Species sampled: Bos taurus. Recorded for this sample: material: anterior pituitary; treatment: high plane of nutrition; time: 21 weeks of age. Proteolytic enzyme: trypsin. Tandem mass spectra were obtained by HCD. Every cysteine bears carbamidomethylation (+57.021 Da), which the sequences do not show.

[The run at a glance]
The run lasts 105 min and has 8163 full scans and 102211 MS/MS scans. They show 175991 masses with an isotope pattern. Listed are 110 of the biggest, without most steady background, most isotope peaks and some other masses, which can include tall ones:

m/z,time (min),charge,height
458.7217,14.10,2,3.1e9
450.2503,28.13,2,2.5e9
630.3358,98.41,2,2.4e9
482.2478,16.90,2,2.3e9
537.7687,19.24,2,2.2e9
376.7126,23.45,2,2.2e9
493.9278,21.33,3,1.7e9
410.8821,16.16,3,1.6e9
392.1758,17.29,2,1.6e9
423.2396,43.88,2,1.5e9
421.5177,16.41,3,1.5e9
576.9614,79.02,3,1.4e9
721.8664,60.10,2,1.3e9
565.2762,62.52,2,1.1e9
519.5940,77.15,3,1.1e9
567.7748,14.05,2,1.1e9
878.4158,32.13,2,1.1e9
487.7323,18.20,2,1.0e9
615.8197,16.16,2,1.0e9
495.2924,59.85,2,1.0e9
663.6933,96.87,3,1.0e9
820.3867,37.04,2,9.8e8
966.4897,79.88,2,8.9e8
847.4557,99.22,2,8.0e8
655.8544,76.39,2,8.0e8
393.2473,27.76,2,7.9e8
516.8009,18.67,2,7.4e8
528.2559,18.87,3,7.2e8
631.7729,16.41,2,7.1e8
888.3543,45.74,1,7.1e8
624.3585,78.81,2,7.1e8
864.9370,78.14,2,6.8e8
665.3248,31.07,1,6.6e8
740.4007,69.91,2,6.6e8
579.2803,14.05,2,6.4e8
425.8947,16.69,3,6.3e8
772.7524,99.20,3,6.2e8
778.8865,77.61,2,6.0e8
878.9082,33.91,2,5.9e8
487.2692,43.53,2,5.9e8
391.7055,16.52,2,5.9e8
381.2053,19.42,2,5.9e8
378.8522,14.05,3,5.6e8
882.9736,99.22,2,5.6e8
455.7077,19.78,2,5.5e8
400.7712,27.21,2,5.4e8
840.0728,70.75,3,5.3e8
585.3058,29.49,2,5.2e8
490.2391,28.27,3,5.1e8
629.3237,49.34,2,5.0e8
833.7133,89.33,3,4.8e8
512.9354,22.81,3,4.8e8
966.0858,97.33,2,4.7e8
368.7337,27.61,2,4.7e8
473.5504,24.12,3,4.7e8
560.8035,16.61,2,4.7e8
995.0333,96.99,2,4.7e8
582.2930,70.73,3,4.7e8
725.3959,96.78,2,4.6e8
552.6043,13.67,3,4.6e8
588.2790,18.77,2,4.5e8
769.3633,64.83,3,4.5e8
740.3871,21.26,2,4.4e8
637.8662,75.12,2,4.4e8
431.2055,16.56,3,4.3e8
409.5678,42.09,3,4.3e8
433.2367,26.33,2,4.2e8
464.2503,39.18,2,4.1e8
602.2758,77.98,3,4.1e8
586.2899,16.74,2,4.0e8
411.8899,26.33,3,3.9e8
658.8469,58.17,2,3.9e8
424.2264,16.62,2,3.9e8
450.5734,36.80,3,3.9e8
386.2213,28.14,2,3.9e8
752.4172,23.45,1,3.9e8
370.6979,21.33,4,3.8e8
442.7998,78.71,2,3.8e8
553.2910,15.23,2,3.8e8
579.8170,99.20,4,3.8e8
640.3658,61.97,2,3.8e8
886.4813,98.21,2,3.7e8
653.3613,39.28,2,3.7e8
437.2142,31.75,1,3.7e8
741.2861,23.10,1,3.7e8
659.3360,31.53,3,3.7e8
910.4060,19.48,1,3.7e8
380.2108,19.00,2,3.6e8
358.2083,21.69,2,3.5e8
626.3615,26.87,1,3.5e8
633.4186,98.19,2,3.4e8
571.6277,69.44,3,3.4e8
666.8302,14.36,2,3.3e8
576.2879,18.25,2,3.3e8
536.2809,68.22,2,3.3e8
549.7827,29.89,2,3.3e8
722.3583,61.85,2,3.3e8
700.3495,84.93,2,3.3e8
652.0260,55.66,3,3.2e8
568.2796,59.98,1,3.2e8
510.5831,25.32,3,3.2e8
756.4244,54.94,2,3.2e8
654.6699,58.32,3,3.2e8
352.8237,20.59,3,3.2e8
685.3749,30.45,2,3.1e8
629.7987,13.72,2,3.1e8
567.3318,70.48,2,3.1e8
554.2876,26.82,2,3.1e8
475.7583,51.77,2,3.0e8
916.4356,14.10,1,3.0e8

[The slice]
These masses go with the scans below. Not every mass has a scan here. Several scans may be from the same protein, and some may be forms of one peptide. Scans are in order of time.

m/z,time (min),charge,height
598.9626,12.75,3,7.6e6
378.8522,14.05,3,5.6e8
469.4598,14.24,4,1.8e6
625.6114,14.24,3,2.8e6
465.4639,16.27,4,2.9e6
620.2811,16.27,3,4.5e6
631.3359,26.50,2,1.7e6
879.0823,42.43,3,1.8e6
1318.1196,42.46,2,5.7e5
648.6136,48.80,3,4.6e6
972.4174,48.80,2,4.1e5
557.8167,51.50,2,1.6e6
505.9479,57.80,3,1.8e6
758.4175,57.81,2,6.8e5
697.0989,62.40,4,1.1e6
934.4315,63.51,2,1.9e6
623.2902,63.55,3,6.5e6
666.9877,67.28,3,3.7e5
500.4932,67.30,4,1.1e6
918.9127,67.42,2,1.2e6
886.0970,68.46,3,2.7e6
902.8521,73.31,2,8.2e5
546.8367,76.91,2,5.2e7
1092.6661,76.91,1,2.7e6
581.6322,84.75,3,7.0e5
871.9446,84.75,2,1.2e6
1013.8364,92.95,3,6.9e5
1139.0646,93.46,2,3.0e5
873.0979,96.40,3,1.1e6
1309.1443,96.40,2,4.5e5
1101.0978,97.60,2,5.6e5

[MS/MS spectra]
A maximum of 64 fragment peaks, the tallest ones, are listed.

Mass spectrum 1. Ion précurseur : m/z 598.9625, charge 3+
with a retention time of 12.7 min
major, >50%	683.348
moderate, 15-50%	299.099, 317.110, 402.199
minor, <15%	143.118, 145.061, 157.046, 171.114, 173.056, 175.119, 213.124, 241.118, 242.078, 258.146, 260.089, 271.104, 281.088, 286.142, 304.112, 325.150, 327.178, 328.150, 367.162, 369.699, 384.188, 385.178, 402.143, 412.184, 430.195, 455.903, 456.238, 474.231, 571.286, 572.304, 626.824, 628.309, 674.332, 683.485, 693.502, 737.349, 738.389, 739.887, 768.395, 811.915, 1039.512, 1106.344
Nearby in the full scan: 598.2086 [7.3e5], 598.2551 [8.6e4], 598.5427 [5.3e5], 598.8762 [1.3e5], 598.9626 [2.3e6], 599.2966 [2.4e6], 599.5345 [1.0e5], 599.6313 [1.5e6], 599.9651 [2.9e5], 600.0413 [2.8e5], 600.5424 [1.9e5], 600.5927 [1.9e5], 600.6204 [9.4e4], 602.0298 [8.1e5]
Candidate peptides:
1) GDSGLP(+15.99)GRP(+15.99)GP(+15.99)KGPP(+15.99)GER (prob. 75%)
From: Collagen type IV alpha 2 chain (COL4A2, F1N7Q7), if the peptide is right
Fragment annotation: internal GL-CO at 143.118; a2 at 145.061; internal GL at 171.114; b2 at 173.056; y1 at 175.119; b3-H2O at 242.078; internal SGL at 258.146; b3 at 260.089; y5 2+ at 286.142; b4-H2O at 299.099; b4 at 317.110; internal GPP(+15.99)G at 325.150; internal P(+15.99)GR at 327.178; y7-H2O 2+ at 369.699; a5 at 402.199; b5-H2O at 412.184; b5 at 430.195; y4 at 474.231; y5 at 571.286; y12 2+ at 626.824; y6 at 628.309; y13-H2O 2+ at 674.332; y13 2+ at 683.348; b16-H2O 2+ at 737.349; y7-H2O at 738.389; y14 2+ at 739.887; y15 2+ at 768.395; y16 2+ at 811.915; y10 at 1039.512

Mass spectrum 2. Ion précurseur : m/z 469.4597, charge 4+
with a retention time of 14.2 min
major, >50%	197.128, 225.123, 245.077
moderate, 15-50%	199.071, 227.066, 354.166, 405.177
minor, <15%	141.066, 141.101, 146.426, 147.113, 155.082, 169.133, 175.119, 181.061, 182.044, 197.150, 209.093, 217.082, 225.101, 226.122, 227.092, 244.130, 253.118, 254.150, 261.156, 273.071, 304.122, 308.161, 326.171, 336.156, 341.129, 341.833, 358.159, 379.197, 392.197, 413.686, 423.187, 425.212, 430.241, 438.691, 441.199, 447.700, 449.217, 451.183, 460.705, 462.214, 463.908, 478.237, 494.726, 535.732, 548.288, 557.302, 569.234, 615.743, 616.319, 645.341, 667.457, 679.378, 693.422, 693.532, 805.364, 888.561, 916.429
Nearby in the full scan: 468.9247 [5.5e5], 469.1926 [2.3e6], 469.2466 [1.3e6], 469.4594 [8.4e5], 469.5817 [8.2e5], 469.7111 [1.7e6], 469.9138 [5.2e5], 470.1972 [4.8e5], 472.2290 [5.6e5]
Candidate peptides:
1) HSQTDKEPM(+15.99)CPVGMNK (prob. 90%)
From: Collagen type IV alpha 2 chain (COL4A2, F1N7Q7)
Fragment annotation: y1 at 147.113; b2 at 225.101; y2-NH3 at 244.130; y2 at 261.156; y3 at 392.197; b7-NH3 2+ at 405.177; b7 2+ at 413.686; y4 at 449.217; b8 2+ at 462.214; b9 2+ at 535.732; y5 at 548.288; b5 at 569.234; b10 2+ at 615.743; y6 at 645.341; y7 at 805.364

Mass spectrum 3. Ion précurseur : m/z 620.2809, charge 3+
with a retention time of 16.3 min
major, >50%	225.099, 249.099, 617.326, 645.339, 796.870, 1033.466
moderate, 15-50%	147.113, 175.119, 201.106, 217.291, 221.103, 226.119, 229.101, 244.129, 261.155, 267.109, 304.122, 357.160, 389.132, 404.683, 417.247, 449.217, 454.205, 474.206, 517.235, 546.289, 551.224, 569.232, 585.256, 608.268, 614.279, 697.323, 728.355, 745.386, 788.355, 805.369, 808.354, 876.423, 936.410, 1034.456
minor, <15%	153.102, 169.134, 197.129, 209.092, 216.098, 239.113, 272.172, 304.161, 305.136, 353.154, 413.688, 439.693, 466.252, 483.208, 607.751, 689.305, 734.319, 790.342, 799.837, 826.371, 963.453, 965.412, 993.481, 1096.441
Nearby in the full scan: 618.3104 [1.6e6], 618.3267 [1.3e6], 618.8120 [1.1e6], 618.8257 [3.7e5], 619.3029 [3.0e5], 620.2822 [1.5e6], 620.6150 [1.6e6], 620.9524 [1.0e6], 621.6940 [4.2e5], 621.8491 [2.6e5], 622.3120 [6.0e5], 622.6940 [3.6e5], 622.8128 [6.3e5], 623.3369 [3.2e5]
Against scan 2, this peptide measures about 15.99 Da lighter. Recurring here: scan 2's b2, b5, b7 2+, y1, y2, y4, y6 and y7. Shifted by that mass, divided by the ion's charge: that scan's b10 2+ to 607.751.
Candidate peptides:
1) HSQTDKEPMCPVGMNK (prob. 99%)
From: Collagen type IV alpha 2 chain (COL4A2, F1N7Q7)
Fragment annotation: y1 at 147.113; internal PV-CO at 169.134; internal PV at 197.129; internal PM-CO at 201.106; internal SQ at 216.098; b2 at 225.099; internal PM at 229.101; y2-NH3 at 244.129; y2 at 261.155; b3 at 353.154; internal CPV at 357.160; internal PMC at 389.132; b7-H2O 2+ at 404.683; b7 2+ at 413.688; y4 at 449.217; b4 at 454.205; y9 2+ at 517.235; b5-H2O at 551.224; b5 at 569.232; internal PMCPV at 585.256; b10 2+ at 607.751; precursor-H2O 3+ at 614.279; y6 at 645.339; b6 at 697.323; b13 2+ at 734.319; b14 2+ at 799.837; y7 at 805.369; b7-H2O at 808.354; b7 at 826.371; y8 at 936.410; y9 at 1033.466

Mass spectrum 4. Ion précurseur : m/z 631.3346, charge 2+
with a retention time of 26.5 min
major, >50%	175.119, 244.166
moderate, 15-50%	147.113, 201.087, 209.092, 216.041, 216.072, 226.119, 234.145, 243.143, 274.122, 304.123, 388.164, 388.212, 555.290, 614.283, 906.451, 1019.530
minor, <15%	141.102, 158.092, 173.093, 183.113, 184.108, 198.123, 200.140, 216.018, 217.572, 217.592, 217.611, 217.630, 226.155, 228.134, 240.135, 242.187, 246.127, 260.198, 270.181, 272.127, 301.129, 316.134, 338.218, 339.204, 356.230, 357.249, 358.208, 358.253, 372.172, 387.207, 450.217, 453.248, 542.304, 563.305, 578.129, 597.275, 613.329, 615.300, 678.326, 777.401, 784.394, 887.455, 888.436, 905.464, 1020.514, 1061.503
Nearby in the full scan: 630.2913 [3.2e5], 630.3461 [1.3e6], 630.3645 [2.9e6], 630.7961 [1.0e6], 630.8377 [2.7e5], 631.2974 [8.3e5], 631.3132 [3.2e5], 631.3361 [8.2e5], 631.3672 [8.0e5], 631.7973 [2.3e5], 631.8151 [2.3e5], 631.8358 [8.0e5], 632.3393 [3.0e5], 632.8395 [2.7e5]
Candidate peptides:
1) NKLEVDITDSK (prob. 99%)
From: General vesicular transport factor p115 (USO1, P41541)
Fragment annotation: y1 at 147.113; b2-NH3 at 226.119; y2 at 234.145; b2 at 243.143; b3-H2O at 338.218; b3-NH3 at 339.204; b3 at 356.230; y4 at 450.217; y5 at 563.305; y6 at 678.326; y7 at 777.401; y8-H2O at 888.436; y8 at 906.451; y9 at 1019.530

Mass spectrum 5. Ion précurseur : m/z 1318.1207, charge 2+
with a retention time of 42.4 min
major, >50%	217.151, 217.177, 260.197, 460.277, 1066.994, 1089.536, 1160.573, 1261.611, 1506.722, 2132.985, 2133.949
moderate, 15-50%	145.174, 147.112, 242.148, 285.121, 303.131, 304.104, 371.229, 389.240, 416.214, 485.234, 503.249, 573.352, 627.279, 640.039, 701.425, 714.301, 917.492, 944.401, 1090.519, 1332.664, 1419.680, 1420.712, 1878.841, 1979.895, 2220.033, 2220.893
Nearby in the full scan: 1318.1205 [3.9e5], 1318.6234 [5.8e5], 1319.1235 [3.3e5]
Candidate peptides:
1) SSQLSPGTNEQSSATAGDSEQIAELK (prob. 99%)
From: General vesicular transport factor p115 (USO1, P41541)
Fragment annotation: y1 at 147.112; internal QL at 242.148; y2 at 260.197; b3-H2O at 285.121; b3 at 303.131; y3-H2O at 371.229; y3 at 389.240; b4 at 416.214; y4 at 460.277; b5-H2O at 485.234; b5 at 503.249; y5 at 573.352; y6 at 701.425; y8 at 917.492; y21 2+ at 1066.994; y10 at 1089.536; y11 at 1160.573; y12 at 1261.611; y13 at 1332.664; y14 at 1419.680; y15 at 1506.722; y21 at 2132.985; y22 at 2220.033

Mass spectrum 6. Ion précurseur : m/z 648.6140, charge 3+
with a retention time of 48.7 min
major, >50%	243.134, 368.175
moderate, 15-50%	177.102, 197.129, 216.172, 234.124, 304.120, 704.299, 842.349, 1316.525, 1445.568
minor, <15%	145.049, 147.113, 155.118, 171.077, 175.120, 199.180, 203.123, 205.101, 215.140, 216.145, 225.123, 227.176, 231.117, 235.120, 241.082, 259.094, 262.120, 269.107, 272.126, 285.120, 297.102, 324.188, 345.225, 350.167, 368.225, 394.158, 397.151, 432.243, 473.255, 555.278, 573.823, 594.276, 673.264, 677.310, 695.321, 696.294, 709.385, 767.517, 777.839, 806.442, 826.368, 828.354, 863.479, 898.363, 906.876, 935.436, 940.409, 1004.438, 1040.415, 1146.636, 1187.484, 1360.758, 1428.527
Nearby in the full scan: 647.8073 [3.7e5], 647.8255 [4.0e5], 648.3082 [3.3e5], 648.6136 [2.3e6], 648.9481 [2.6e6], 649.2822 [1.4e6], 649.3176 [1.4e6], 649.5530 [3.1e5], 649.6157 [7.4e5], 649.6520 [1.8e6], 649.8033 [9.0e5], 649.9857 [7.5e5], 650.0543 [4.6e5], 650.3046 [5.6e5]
Candidate peptides:
1) VMHPETMNASGHDFEEL (prob. 99%)
From: Serpin family I member 1 (SERPINI1, E1BCA5)
Fragment annotation: a2 at 203.123; b2 at 231.117; internal HP at 235.120; internal EE-H2O at 241.082; y2-H2O at 243.134; internal EE at 259.094; internal MH at 269.107; b3-H2O at 350.167; b3 at 368.175; internal SGHD at 397.151; b5 at 594.276; b6-H2O at 677.310; b6 at 695.321; b13 2+ at 704.299; b14 2+ at 777.839; b7 at 826.368; y7-H2O at 828.354; b15 2+ at 842.349; b16-NH3 2+ at 898.363; b16 2+ at 906.876; b8 at 940.409; y9 at 1004.438

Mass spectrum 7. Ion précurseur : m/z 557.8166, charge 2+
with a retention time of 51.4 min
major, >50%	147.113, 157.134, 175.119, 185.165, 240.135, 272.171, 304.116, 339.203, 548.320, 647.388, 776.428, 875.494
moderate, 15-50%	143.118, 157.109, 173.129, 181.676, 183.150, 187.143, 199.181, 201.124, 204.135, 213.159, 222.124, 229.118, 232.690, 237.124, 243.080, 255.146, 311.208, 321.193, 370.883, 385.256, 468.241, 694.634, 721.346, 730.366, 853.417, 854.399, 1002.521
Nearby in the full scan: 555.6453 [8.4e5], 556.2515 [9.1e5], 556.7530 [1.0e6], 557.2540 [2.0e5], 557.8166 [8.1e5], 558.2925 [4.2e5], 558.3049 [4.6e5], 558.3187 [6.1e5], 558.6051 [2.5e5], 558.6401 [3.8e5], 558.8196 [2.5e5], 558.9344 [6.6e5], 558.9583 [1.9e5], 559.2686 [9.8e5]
Candidate peptides:
1) (-17.03)-QKVEVYLPR (prob. 99%)
From: Serpin family I member 1 (SERPINI1, E1BCA5)
Fragment annotation: y1-H2O at 157.109; y1 at 175.119; internal VE-CO at 201.124; b2-H2O at 222.124; internal VE at 229.118; b2 at 240.135; y2-NH3 at 255.146; y2 at 272.171; a3 at 311.208; b3-H2O at 321.193; b3 at 339.203; y3 at 385.256; b4 at 468.241; y4 at 548.320; y5 at 647.388; y6 at 776.428; y7 at 875.494

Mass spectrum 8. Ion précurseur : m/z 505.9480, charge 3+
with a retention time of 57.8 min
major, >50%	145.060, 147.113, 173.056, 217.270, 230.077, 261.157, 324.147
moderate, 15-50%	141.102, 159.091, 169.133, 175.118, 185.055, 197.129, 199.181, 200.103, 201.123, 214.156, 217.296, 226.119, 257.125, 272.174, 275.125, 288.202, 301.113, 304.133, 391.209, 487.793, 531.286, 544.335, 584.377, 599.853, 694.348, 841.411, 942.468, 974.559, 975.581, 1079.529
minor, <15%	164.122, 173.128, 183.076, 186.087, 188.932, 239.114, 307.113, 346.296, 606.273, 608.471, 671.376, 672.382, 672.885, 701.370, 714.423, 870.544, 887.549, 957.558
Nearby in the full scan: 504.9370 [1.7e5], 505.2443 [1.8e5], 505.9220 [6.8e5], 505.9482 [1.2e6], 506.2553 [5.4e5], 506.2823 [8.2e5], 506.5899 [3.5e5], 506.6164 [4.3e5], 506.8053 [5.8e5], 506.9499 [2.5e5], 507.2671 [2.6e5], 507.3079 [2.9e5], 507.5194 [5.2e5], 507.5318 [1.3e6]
Candidate peptides:
1) DGGAQLSFRPLLNK (prob. 99%)
From: Anoctamin (ANO10, A0AAA9SX05)
Fragment annotation: a2 at 145.060; y1 at 147.113; b2 at 173.056; internal GGA at 186.087; b3 at 230.077; internal GAQ at 257.125; y2 at 261.157; b4 at 301.113; internal SFR at 391.209; y8 2+ at 487.793; y9 2+ at 544.335; y5 at 584.377; y10-NH3 2+ at 599.853; y7 at 887.549; y8-NH3 at 957.558

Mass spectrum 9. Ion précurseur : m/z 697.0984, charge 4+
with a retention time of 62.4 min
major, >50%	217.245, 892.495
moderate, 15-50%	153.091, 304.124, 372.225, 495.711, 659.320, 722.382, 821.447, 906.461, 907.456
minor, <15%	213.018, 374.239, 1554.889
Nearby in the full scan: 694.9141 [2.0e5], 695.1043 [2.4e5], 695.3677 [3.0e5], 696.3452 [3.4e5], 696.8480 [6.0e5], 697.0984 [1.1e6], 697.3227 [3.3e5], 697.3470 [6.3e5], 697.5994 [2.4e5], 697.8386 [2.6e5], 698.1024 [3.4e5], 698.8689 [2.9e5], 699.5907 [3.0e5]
Candidate peptides:
1) KYFNAEVNHVDFSQNVAVANYINK isolated at M+1 (prob. 60%)
From: Serpin family I member 1 (SERPINI1, E1BCA5), if the peptide is right
Fragment annotation: y3 at 374.239; b11 2+ at 659.320; y6 at 722.382; y7 at 821.447; y8 at 892.495

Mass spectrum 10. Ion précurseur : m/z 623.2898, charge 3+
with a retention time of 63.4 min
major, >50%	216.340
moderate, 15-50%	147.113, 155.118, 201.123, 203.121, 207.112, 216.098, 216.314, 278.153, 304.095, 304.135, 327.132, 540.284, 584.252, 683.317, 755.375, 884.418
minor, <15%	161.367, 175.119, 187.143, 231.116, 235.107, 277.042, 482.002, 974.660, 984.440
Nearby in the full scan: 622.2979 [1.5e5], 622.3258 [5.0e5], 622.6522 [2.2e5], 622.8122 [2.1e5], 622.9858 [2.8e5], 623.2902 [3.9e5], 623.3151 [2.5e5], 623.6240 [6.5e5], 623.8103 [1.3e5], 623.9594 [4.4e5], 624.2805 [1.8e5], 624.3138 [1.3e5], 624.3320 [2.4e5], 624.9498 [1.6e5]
Candidate peptides:
1) DLSHMVTAEESQYVMK (prob. 90%)
From: Serpin family I member 1 (SERPINI1, E1BCA5)
Fragment annotation: y1 at 147.113; a2 at 201.123; y2 at 278.153; y4 at 540.284; b5 at 584.252; b6 at 683.317; y6 at 755.375; y7 at 884.418; b9 at 984.440

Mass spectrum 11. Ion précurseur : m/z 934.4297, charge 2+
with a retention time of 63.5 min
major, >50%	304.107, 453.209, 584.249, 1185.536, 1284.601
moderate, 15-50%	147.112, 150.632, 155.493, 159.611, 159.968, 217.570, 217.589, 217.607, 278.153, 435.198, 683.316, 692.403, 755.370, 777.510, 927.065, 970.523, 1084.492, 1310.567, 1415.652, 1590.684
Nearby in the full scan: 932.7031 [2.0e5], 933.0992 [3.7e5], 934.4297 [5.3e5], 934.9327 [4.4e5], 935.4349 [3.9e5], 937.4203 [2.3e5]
Same neutral mass as scan 10, in a different charge state and at about the same time. Recurring here: scan 10's b5, b6, y1, y2 and y6.
Candidate peptides:
1) DLSHMVTAEESQYVMK (prob. 90%)
From: Serpin family I member 1 (SERPINI1, E1BCA5)
Fragment annotation: y1 at 147.112; y2 at 278.153; b4-H2O at 435.198; b4 at 453.209; b5 at 584.249; b6 at 683.316; y6 at 755.370; y9 at 1084.492; y10 at 1185.536; y11 at 1284.601; b12-H2O at 1310.567; y12 at 1415.652; b14 at 1590.684

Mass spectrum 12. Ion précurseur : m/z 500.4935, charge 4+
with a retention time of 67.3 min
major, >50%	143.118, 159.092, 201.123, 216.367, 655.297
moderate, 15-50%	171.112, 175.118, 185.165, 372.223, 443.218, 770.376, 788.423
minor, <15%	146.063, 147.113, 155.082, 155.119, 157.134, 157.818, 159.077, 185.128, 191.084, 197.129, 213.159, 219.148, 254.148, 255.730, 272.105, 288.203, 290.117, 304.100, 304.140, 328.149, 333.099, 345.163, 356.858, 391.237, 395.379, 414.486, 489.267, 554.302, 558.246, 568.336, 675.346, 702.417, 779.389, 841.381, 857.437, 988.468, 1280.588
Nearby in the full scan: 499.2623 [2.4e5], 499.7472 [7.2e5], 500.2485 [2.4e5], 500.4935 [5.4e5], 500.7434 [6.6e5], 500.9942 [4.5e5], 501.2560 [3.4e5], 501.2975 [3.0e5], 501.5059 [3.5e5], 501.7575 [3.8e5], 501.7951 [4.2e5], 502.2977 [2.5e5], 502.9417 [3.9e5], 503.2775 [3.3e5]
Candidate peptides:
1) AVMSAMKPGVWWPDMHR (prob. 99%)
From: Xaa-Pro dipeptidase (PEPD, A0AAA9U062)
Fragment annotation: a2 at 143.118; internal PG at 155.082; internal SA at 159.077; immonium W at 159.092; b2 at 171.112; y1 at 175.118; internal PGV at 254.148; internal MSA-H2O at 272.105; internal MSA at 290.117; y5 2+ at 328.149; y3 at 443.218; y4 at 558.246; y5 at 655.297; y12 2+ at 770.376; y6 at 841.381; y10 at 1280.588

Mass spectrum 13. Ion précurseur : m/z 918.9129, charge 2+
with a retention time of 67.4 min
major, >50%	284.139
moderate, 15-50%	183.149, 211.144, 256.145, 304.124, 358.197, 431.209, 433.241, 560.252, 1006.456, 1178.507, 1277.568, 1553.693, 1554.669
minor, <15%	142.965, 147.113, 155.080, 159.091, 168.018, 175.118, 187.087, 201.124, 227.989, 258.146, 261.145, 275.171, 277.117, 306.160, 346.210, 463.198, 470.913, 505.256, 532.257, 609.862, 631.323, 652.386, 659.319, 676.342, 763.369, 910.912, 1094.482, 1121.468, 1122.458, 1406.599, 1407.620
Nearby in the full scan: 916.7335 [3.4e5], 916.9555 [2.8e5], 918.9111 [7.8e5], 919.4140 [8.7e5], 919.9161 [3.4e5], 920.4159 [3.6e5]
Candidate peptides:
1) PWFEVGDENSGWSAQK (prob. 99%)
From: General vesicular transport factor p115 (USO1, P41541)
Fragment annotation: y1 at 147.113; immonium W at 159.091; a2 at 256.145; y2-NH3 at 258.146; y2 at 275.171; internal FE at 277.117; b2 at 284.139; y3 at 346.210; b3 at 431.209; y4 at 433.241; internal WFE at 463.198; a4 at 532.257; b4 at 560.252; a5 at 631.323; b5 at 659.319; y6 at 676.342; y7 at 763.369; y9 at 1006.456; y11 at 1178.507; y12 at 1277.568; y13 at 1406.599; y14 at 1553.693

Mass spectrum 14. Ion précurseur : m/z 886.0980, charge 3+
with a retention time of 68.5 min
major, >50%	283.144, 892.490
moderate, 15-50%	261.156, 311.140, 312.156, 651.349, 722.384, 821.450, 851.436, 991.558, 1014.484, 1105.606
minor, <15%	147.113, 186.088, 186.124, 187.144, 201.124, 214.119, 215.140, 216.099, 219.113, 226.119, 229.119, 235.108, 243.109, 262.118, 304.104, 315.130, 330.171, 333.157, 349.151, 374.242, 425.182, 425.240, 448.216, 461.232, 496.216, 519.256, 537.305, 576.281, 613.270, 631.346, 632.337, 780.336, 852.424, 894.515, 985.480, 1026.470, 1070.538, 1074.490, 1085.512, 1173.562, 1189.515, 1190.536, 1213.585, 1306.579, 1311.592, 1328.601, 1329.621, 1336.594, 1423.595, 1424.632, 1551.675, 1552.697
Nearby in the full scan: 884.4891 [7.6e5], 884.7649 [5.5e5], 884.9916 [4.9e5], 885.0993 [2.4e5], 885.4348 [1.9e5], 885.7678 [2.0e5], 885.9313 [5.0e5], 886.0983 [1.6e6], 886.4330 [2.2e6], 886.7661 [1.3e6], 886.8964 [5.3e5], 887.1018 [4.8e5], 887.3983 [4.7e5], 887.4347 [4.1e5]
Candidate peptides:
1) YFNAEVNHVDFSQNVAVANYINK (prob. 99%)
From: Serpin family I member 1 (SERPINI1, E1BCA5)
Fragment annotation: y1 at 147.113; internal NA at 186.088; internal VN-CO at 186.124; internal EV-CO at 201.124; internal VN at 214.119; internal SQ at 216.099; internal EV at 229.119; internal FS at 235.108; internal QN at 243.109; y2 at 261.156; internal FN at 262.118; a2 at 283.144; b2 at 311.140; internal NAE at 315.130; internal FNA at 333.157; internal ANY at 349.151; y3 at 374.242; b3 at 425.182; internal VANY at 448.216; b4 at 496.216; y4 at 537.305; y5 at 651.349; y6 at 722.384; y7 at 821.450; y8 at 892.490; y9 at 991.558; b9 at 1074.490; y10 at 1105.606; y21 2+ at 1173.562; b10 at 1189.515; b11 at 1336.594; b13 at 1551.675

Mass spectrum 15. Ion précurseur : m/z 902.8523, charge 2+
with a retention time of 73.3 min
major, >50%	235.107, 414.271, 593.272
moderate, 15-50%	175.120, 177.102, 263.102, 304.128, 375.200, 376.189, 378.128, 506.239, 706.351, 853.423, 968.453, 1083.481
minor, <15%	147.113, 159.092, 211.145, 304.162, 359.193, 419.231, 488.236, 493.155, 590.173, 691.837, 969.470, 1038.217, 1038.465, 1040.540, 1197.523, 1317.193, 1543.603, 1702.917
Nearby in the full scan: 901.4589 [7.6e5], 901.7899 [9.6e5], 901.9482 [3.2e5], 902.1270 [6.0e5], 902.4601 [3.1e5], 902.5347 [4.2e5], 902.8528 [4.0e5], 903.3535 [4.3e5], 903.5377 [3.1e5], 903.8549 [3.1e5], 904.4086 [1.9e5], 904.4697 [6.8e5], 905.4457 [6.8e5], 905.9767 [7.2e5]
Candidate peptides:
1) DFDDDNDDFLSMAER (prob. 99%)
From: Anoctamin (ANO10, A0AAA9SX05)
Fragment annotation: y1 at 175.120; a2 at 235.107; b2 at 263.102; y2 at 304.162; y3 at 375.200; internal DFL at 376.189; b3 at 378.128; b4 at 493.155; y4 at 506.239; b5-H2O at 590.173; y5 at 593.272; y6 at 706.351; y7 at 853.423; y8 at 968.453; y9 at 1083.481; y10 at 1197.523

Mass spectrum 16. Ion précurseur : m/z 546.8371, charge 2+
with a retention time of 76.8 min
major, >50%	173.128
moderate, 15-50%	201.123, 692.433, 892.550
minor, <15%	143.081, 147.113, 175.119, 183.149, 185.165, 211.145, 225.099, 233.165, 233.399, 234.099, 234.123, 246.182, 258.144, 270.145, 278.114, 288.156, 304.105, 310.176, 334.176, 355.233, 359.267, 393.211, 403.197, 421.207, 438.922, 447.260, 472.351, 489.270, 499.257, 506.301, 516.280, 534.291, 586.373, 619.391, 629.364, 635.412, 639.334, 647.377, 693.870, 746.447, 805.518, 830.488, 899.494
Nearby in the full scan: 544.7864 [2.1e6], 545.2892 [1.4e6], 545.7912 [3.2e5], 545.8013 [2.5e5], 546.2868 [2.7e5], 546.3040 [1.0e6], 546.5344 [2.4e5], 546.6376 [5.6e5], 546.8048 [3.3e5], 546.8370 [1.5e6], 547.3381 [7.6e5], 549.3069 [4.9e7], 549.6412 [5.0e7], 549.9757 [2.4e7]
Candidate peptides:
1) SISIGYLLVK (prob. 99%)
From: Collagen type IV alpha 2 chain (COL4A2, F1N7Q7)
Fragment annotation: y1 at 147.113; a2 at 173.128; b2 at 201.123; y2 at 246.182; internal SIG at 258.144; b3-H2O at 270.145; b3 at 288.156; internal IGY at 334.176; y3 at 359.267; internal SIGY at 421.207; internal IGYL at 447.260; y4 at 472.351; y5 at 635.412; y6 at 692.433; y7 at 805.518; y8 at 892.550

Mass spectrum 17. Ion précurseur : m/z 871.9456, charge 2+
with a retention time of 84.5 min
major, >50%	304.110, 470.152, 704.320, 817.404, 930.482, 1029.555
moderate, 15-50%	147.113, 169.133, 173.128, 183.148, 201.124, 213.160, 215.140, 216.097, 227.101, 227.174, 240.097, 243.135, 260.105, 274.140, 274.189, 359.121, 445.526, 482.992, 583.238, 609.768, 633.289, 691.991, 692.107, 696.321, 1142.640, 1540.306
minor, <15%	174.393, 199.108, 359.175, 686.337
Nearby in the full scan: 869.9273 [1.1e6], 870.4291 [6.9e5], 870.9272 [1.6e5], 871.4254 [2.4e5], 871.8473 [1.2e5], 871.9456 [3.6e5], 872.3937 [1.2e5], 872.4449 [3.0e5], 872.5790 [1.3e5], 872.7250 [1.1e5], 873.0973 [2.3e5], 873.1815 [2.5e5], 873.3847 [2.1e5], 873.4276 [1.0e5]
Candidate peptides:
1) EQDDLLVLLADQDQK (prob. 99%)
From: General vesicular transport factor p115 (USO1, P41541)
Fragment annotation: y1 at 147.113; internal LV at 213.160; internal LL at 227.174; b2-H2O at 240.097; internal QDD at 359.121; b4-H2O at 470.152; b5-H2O at 583.238; y5 at 633.289; b6-H2O at 696.321; y6 at 704.320; y7 at 817.404; y8 at 930.482; y9 at 1029.555; y10 at 1142.640

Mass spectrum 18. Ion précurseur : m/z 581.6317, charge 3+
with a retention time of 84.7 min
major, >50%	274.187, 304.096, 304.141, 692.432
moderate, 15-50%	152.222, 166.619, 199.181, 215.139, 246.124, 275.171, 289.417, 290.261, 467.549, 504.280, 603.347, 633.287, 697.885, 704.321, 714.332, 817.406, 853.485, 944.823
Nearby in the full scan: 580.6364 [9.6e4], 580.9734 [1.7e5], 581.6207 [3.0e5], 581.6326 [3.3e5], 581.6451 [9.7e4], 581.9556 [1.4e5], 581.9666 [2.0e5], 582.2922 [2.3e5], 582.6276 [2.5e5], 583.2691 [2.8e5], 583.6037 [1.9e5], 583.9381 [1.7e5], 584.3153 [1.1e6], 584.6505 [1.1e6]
The same neutral mass as scan 17, at another charge and at about the same time. The peaks in common include that scan's y5, y6 and y7.
Candidate peptides:
1) EQDDLLVLLADQDQK (prob. 90%)
From: General vesicular transport factor p115 (USO1, P41541)
Fragment annotation: y2 at 275.171; y5 at 633.287; y6 at 704.321; b6 at 714.332; y7 at 817.406

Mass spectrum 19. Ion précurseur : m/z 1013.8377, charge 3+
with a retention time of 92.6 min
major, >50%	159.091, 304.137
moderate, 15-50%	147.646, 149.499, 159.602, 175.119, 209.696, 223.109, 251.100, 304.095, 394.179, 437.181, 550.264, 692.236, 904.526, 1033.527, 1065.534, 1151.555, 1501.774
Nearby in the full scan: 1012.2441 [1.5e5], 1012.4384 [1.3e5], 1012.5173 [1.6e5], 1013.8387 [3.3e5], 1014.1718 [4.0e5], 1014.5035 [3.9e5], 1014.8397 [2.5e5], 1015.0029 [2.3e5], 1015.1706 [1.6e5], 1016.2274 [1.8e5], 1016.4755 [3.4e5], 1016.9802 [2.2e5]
Candidate peptides:
1) SYWLSTTAPLPM(+15.99)MPVAEEDIRPYISR (prob. 30%)
2) SYWLSTTAPLPMM(+15.99)PVAEEDIRPYISR (prob. 30%)
The peaks do not settle the modification site.
From: Collagen type IV alpha 2 chain (COL4A2, F1N7Q7), if the peptide is right
Fragment annotation, assuming the first: immonium W at 159.091; y1 at 175.119; a2 at 223.109; b2 at 251.100; b3 at 437.181; b4 at 550.264; y7 at 904.526; y18 2+ at 1065.534

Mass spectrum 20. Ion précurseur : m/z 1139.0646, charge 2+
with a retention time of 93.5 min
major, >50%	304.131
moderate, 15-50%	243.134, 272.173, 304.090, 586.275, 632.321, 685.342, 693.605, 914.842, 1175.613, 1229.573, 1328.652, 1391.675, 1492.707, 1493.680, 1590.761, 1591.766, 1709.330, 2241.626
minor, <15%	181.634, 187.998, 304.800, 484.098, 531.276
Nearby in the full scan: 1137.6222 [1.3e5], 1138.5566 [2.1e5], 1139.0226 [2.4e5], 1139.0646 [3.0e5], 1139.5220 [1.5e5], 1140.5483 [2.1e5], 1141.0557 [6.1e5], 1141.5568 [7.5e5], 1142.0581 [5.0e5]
Candidate peptides:
1) IEEDVVVTDTGMELLTCVPR isolated at M+1 (prob. 90%)
From: Xaa-Pro dipeptidase (PEPD, A0AAA9U062)
Fragment annotation: b2 at 243.134; y2 at 272.173; y4 at 531.276; b5 at 586.275; y5 at 632.321; b6 at 685.342; y10 at 1175.613; y12 at 1391.675; y13 at 1492.707; y14 at 1591.766

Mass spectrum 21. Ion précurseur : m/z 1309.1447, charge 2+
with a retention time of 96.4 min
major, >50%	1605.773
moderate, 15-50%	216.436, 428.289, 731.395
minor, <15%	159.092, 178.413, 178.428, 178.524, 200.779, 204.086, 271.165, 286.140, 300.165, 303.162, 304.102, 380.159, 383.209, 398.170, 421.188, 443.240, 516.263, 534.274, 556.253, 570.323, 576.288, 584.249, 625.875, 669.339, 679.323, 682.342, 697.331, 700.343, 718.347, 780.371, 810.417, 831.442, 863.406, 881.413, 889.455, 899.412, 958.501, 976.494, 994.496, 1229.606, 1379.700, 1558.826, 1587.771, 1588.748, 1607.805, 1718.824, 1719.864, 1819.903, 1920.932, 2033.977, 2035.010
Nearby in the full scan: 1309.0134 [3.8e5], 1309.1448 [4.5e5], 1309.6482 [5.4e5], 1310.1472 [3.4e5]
Candidate peptides:
1) YSFWLTTIPEQSFQGTPSADTLK (prob. 90%)
From: Collagen type IV alpha 2 chain (COL4A2, F1N7Q7)
Fragment annotation: immonium W at 159.092; internal TPS at 286.140; b3-H2O at 380.159; b3 at 398.170; internal SFW at 421.188; internal SFWL at 534.274; a4 at 556.253; b4 at 584.249; a5 at 669.339; b5-H2O at 679.323; b5 at 697.331; y7 at 731.395; b6-H2O at 780.371; b7-H2O at 881.413; y9 at 889.455; b7 at 899.412; b8-H2O at 994.496; y13 at 1379.700; y15-H2O at 1587.771; y15-NH3 at 1588.748; y15 at 1605.773; y17 at 1819.903; y18 at 1920.932

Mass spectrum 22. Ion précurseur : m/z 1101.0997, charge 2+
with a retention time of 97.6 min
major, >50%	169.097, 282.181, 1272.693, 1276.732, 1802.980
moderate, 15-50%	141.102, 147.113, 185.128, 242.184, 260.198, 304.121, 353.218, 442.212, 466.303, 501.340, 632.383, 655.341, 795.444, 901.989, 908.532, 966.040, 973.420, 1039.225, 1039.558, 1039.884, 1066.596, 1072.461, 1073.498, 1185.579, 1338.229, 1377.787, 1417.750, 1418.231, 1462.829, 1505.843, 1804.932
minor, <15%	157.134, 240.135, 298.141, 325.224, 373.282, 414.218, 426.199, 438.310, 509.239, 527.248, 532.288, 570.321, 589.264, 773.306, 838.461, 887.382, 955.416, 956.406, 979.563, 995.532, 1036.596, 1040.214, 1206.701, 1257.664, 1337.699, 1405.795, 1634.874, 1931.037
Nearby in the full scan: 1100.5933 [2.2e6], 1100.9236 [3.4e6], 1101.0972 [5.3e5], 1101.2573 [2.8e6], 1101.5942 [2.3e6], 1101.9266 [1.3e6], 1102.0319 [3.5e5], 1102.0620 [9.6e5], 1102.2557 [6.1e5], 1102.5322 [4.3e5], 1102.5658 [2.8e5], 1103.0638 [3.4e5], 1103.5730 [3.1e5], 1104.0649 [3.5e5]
Candidate peptides:
1) TYATTSIGGAAGLVVSAYSVALK isolated at M+1 (prob. 80%)
From: NADH dehydrogenase [ubiquinone] 1 alpha subcomplex subunit 11 (NDUFA11, Q8HXG6), if the peptide is right
Fragment annotation: y1 at 147.113; y2-H2O at 242.184; y2 at 260.198; y8 at 838.461; y10 at 1036.596; y12 at 1206.701; y15 at 1405.795; y16 at 1462.829

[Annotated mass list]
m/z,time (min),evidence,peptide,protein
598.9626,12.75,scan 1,GDSGLP(+15.99)GRP(+15.99)GP(+15.99)KGPP(+15.99)GER (uncertain),"COL4A2, if the peptide is right"
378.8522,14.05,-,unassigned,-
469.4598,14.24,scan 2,HSQTDKEPM(+15.99)CPVGMNK,COL4A2
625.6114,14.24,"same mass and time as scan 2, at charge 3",HSQTDKEPM(+15.99)CPVGMNK,COL4A2
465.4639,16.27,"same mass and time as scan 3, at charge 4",HSQTDKEPMCPVGMNK,COL4A2
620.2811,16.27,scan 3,HSQTDKEPMCPVGMNK,COL4A2
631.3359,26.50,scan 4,NKLEVDITDSK,USO1
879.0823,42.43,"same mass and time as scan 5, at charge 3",SSQLSPGTNEQSSATAGDSEQIAELK,USO1
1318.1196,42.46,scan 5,SSQLSPGTNEQSSATAGDSEQIAELK,USO1
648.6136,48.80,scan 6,VMHPETMNASGHDFEEL,SERPINI1
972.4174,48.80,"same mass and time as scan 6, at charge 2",VMHPETMNASGHDFEEL,SERPINI1
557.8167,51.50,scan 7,(-17.03)-QKVEVYLPR,SERPINI1
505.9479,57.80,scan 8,DGGAQLSFRPLLNK,ANO10
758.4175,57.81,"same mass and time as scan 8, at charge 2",DGGAQLSFRPLLNK,ANO10
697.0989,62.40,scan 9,KYFNAEVNHVDFSQNVAVANYINK isolated at M+1 (uncertain),"SERPINI1, if the peptide is right"
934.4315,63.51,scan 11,DLSHMVTAEESQYVMK,SERPINI1
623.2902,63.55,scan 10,DLSHMVTAEESQYVMK,SERPINI1
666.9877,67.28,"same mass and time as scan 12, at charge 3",AVMSAMKPGVWWPDMHR,PEPD
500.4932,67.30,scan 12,AVMSAMKPGVWWPDMHR,PEPD
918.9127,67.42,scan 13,PWFEVGDENSGWSAQK,USO1
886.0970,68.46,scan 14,YFNAEVNHVDFSQNVAVANYINK,SERPINI1
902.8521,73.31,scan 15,DFDDDNDDFLSMAER,ANO10
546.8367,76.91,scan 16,SISIGYLLVK,COL4A2
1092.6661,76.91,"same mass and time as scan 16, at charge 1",SISIGYLLVK,COL4A2
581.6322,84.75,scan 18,EQDDLLVLLADQDQK,USO1
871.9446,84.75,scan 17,EQDDLLVLLADQDQK,USO1
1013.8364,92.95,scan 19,SYWLSTTAPLPM(+15.99)MPVAEEDIRPYISR (only a guess),"COL4A2, if the peptide is right"
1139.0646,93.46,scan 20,IEEDVVVTDTGMELLTCVPR isolated at M+1,PEPD
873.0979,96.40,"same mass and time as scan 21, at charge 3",YSFWLTTIPEQSFQGTPSADTLK,COL4A2
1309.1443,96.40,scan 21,YSFWLTTIPEQSFQGTPSADTLK,COL4A2
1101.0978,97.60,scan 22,TYATTSIGGAAGLVVSAYSVALK isolated at M+1 (uncertain),"NDUFA11, if the peptide is right"

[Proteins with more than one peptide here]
- Scans 2, 3, 16 and 21: 3 peptides of Collagen type IV alpha 2 chain (COL4A2, F1N7Q7). These scans cover residues 1483-1508 and 1670-1692 of its 1710 residues. Scans 1 and 19 may belong here too.
- Scans 4, 5, 13, 17 and 18: 4 peptides of General vesicular transport factor p115 (USO1, P41541). These scans cover residues 261-276, 765-790, 892-902 and 904-918 of its 961 residues.
- Scans 6, 7, 10, 11 and 14: 4 peptides of Serpin family I member 1 (SERPINI1, E1BCA5). These scans cover residues 92-107, 131-153, 286-294 and 394-410 of its 410 residues. Scan 9 may belong here too.
- Scans 8 and 15: 2 peptides of Anoctamin (ANO10, A0AAA9SX05). These scans cover residues 45-58 and 110-124 of its 669 residues.
- Scans 12 and 20: 2 peptides of Xaa-Pro dipeptidase (PEPD, A0AAA9U062). These scans cover residues 361-377 and 497-516 of its 539 residues.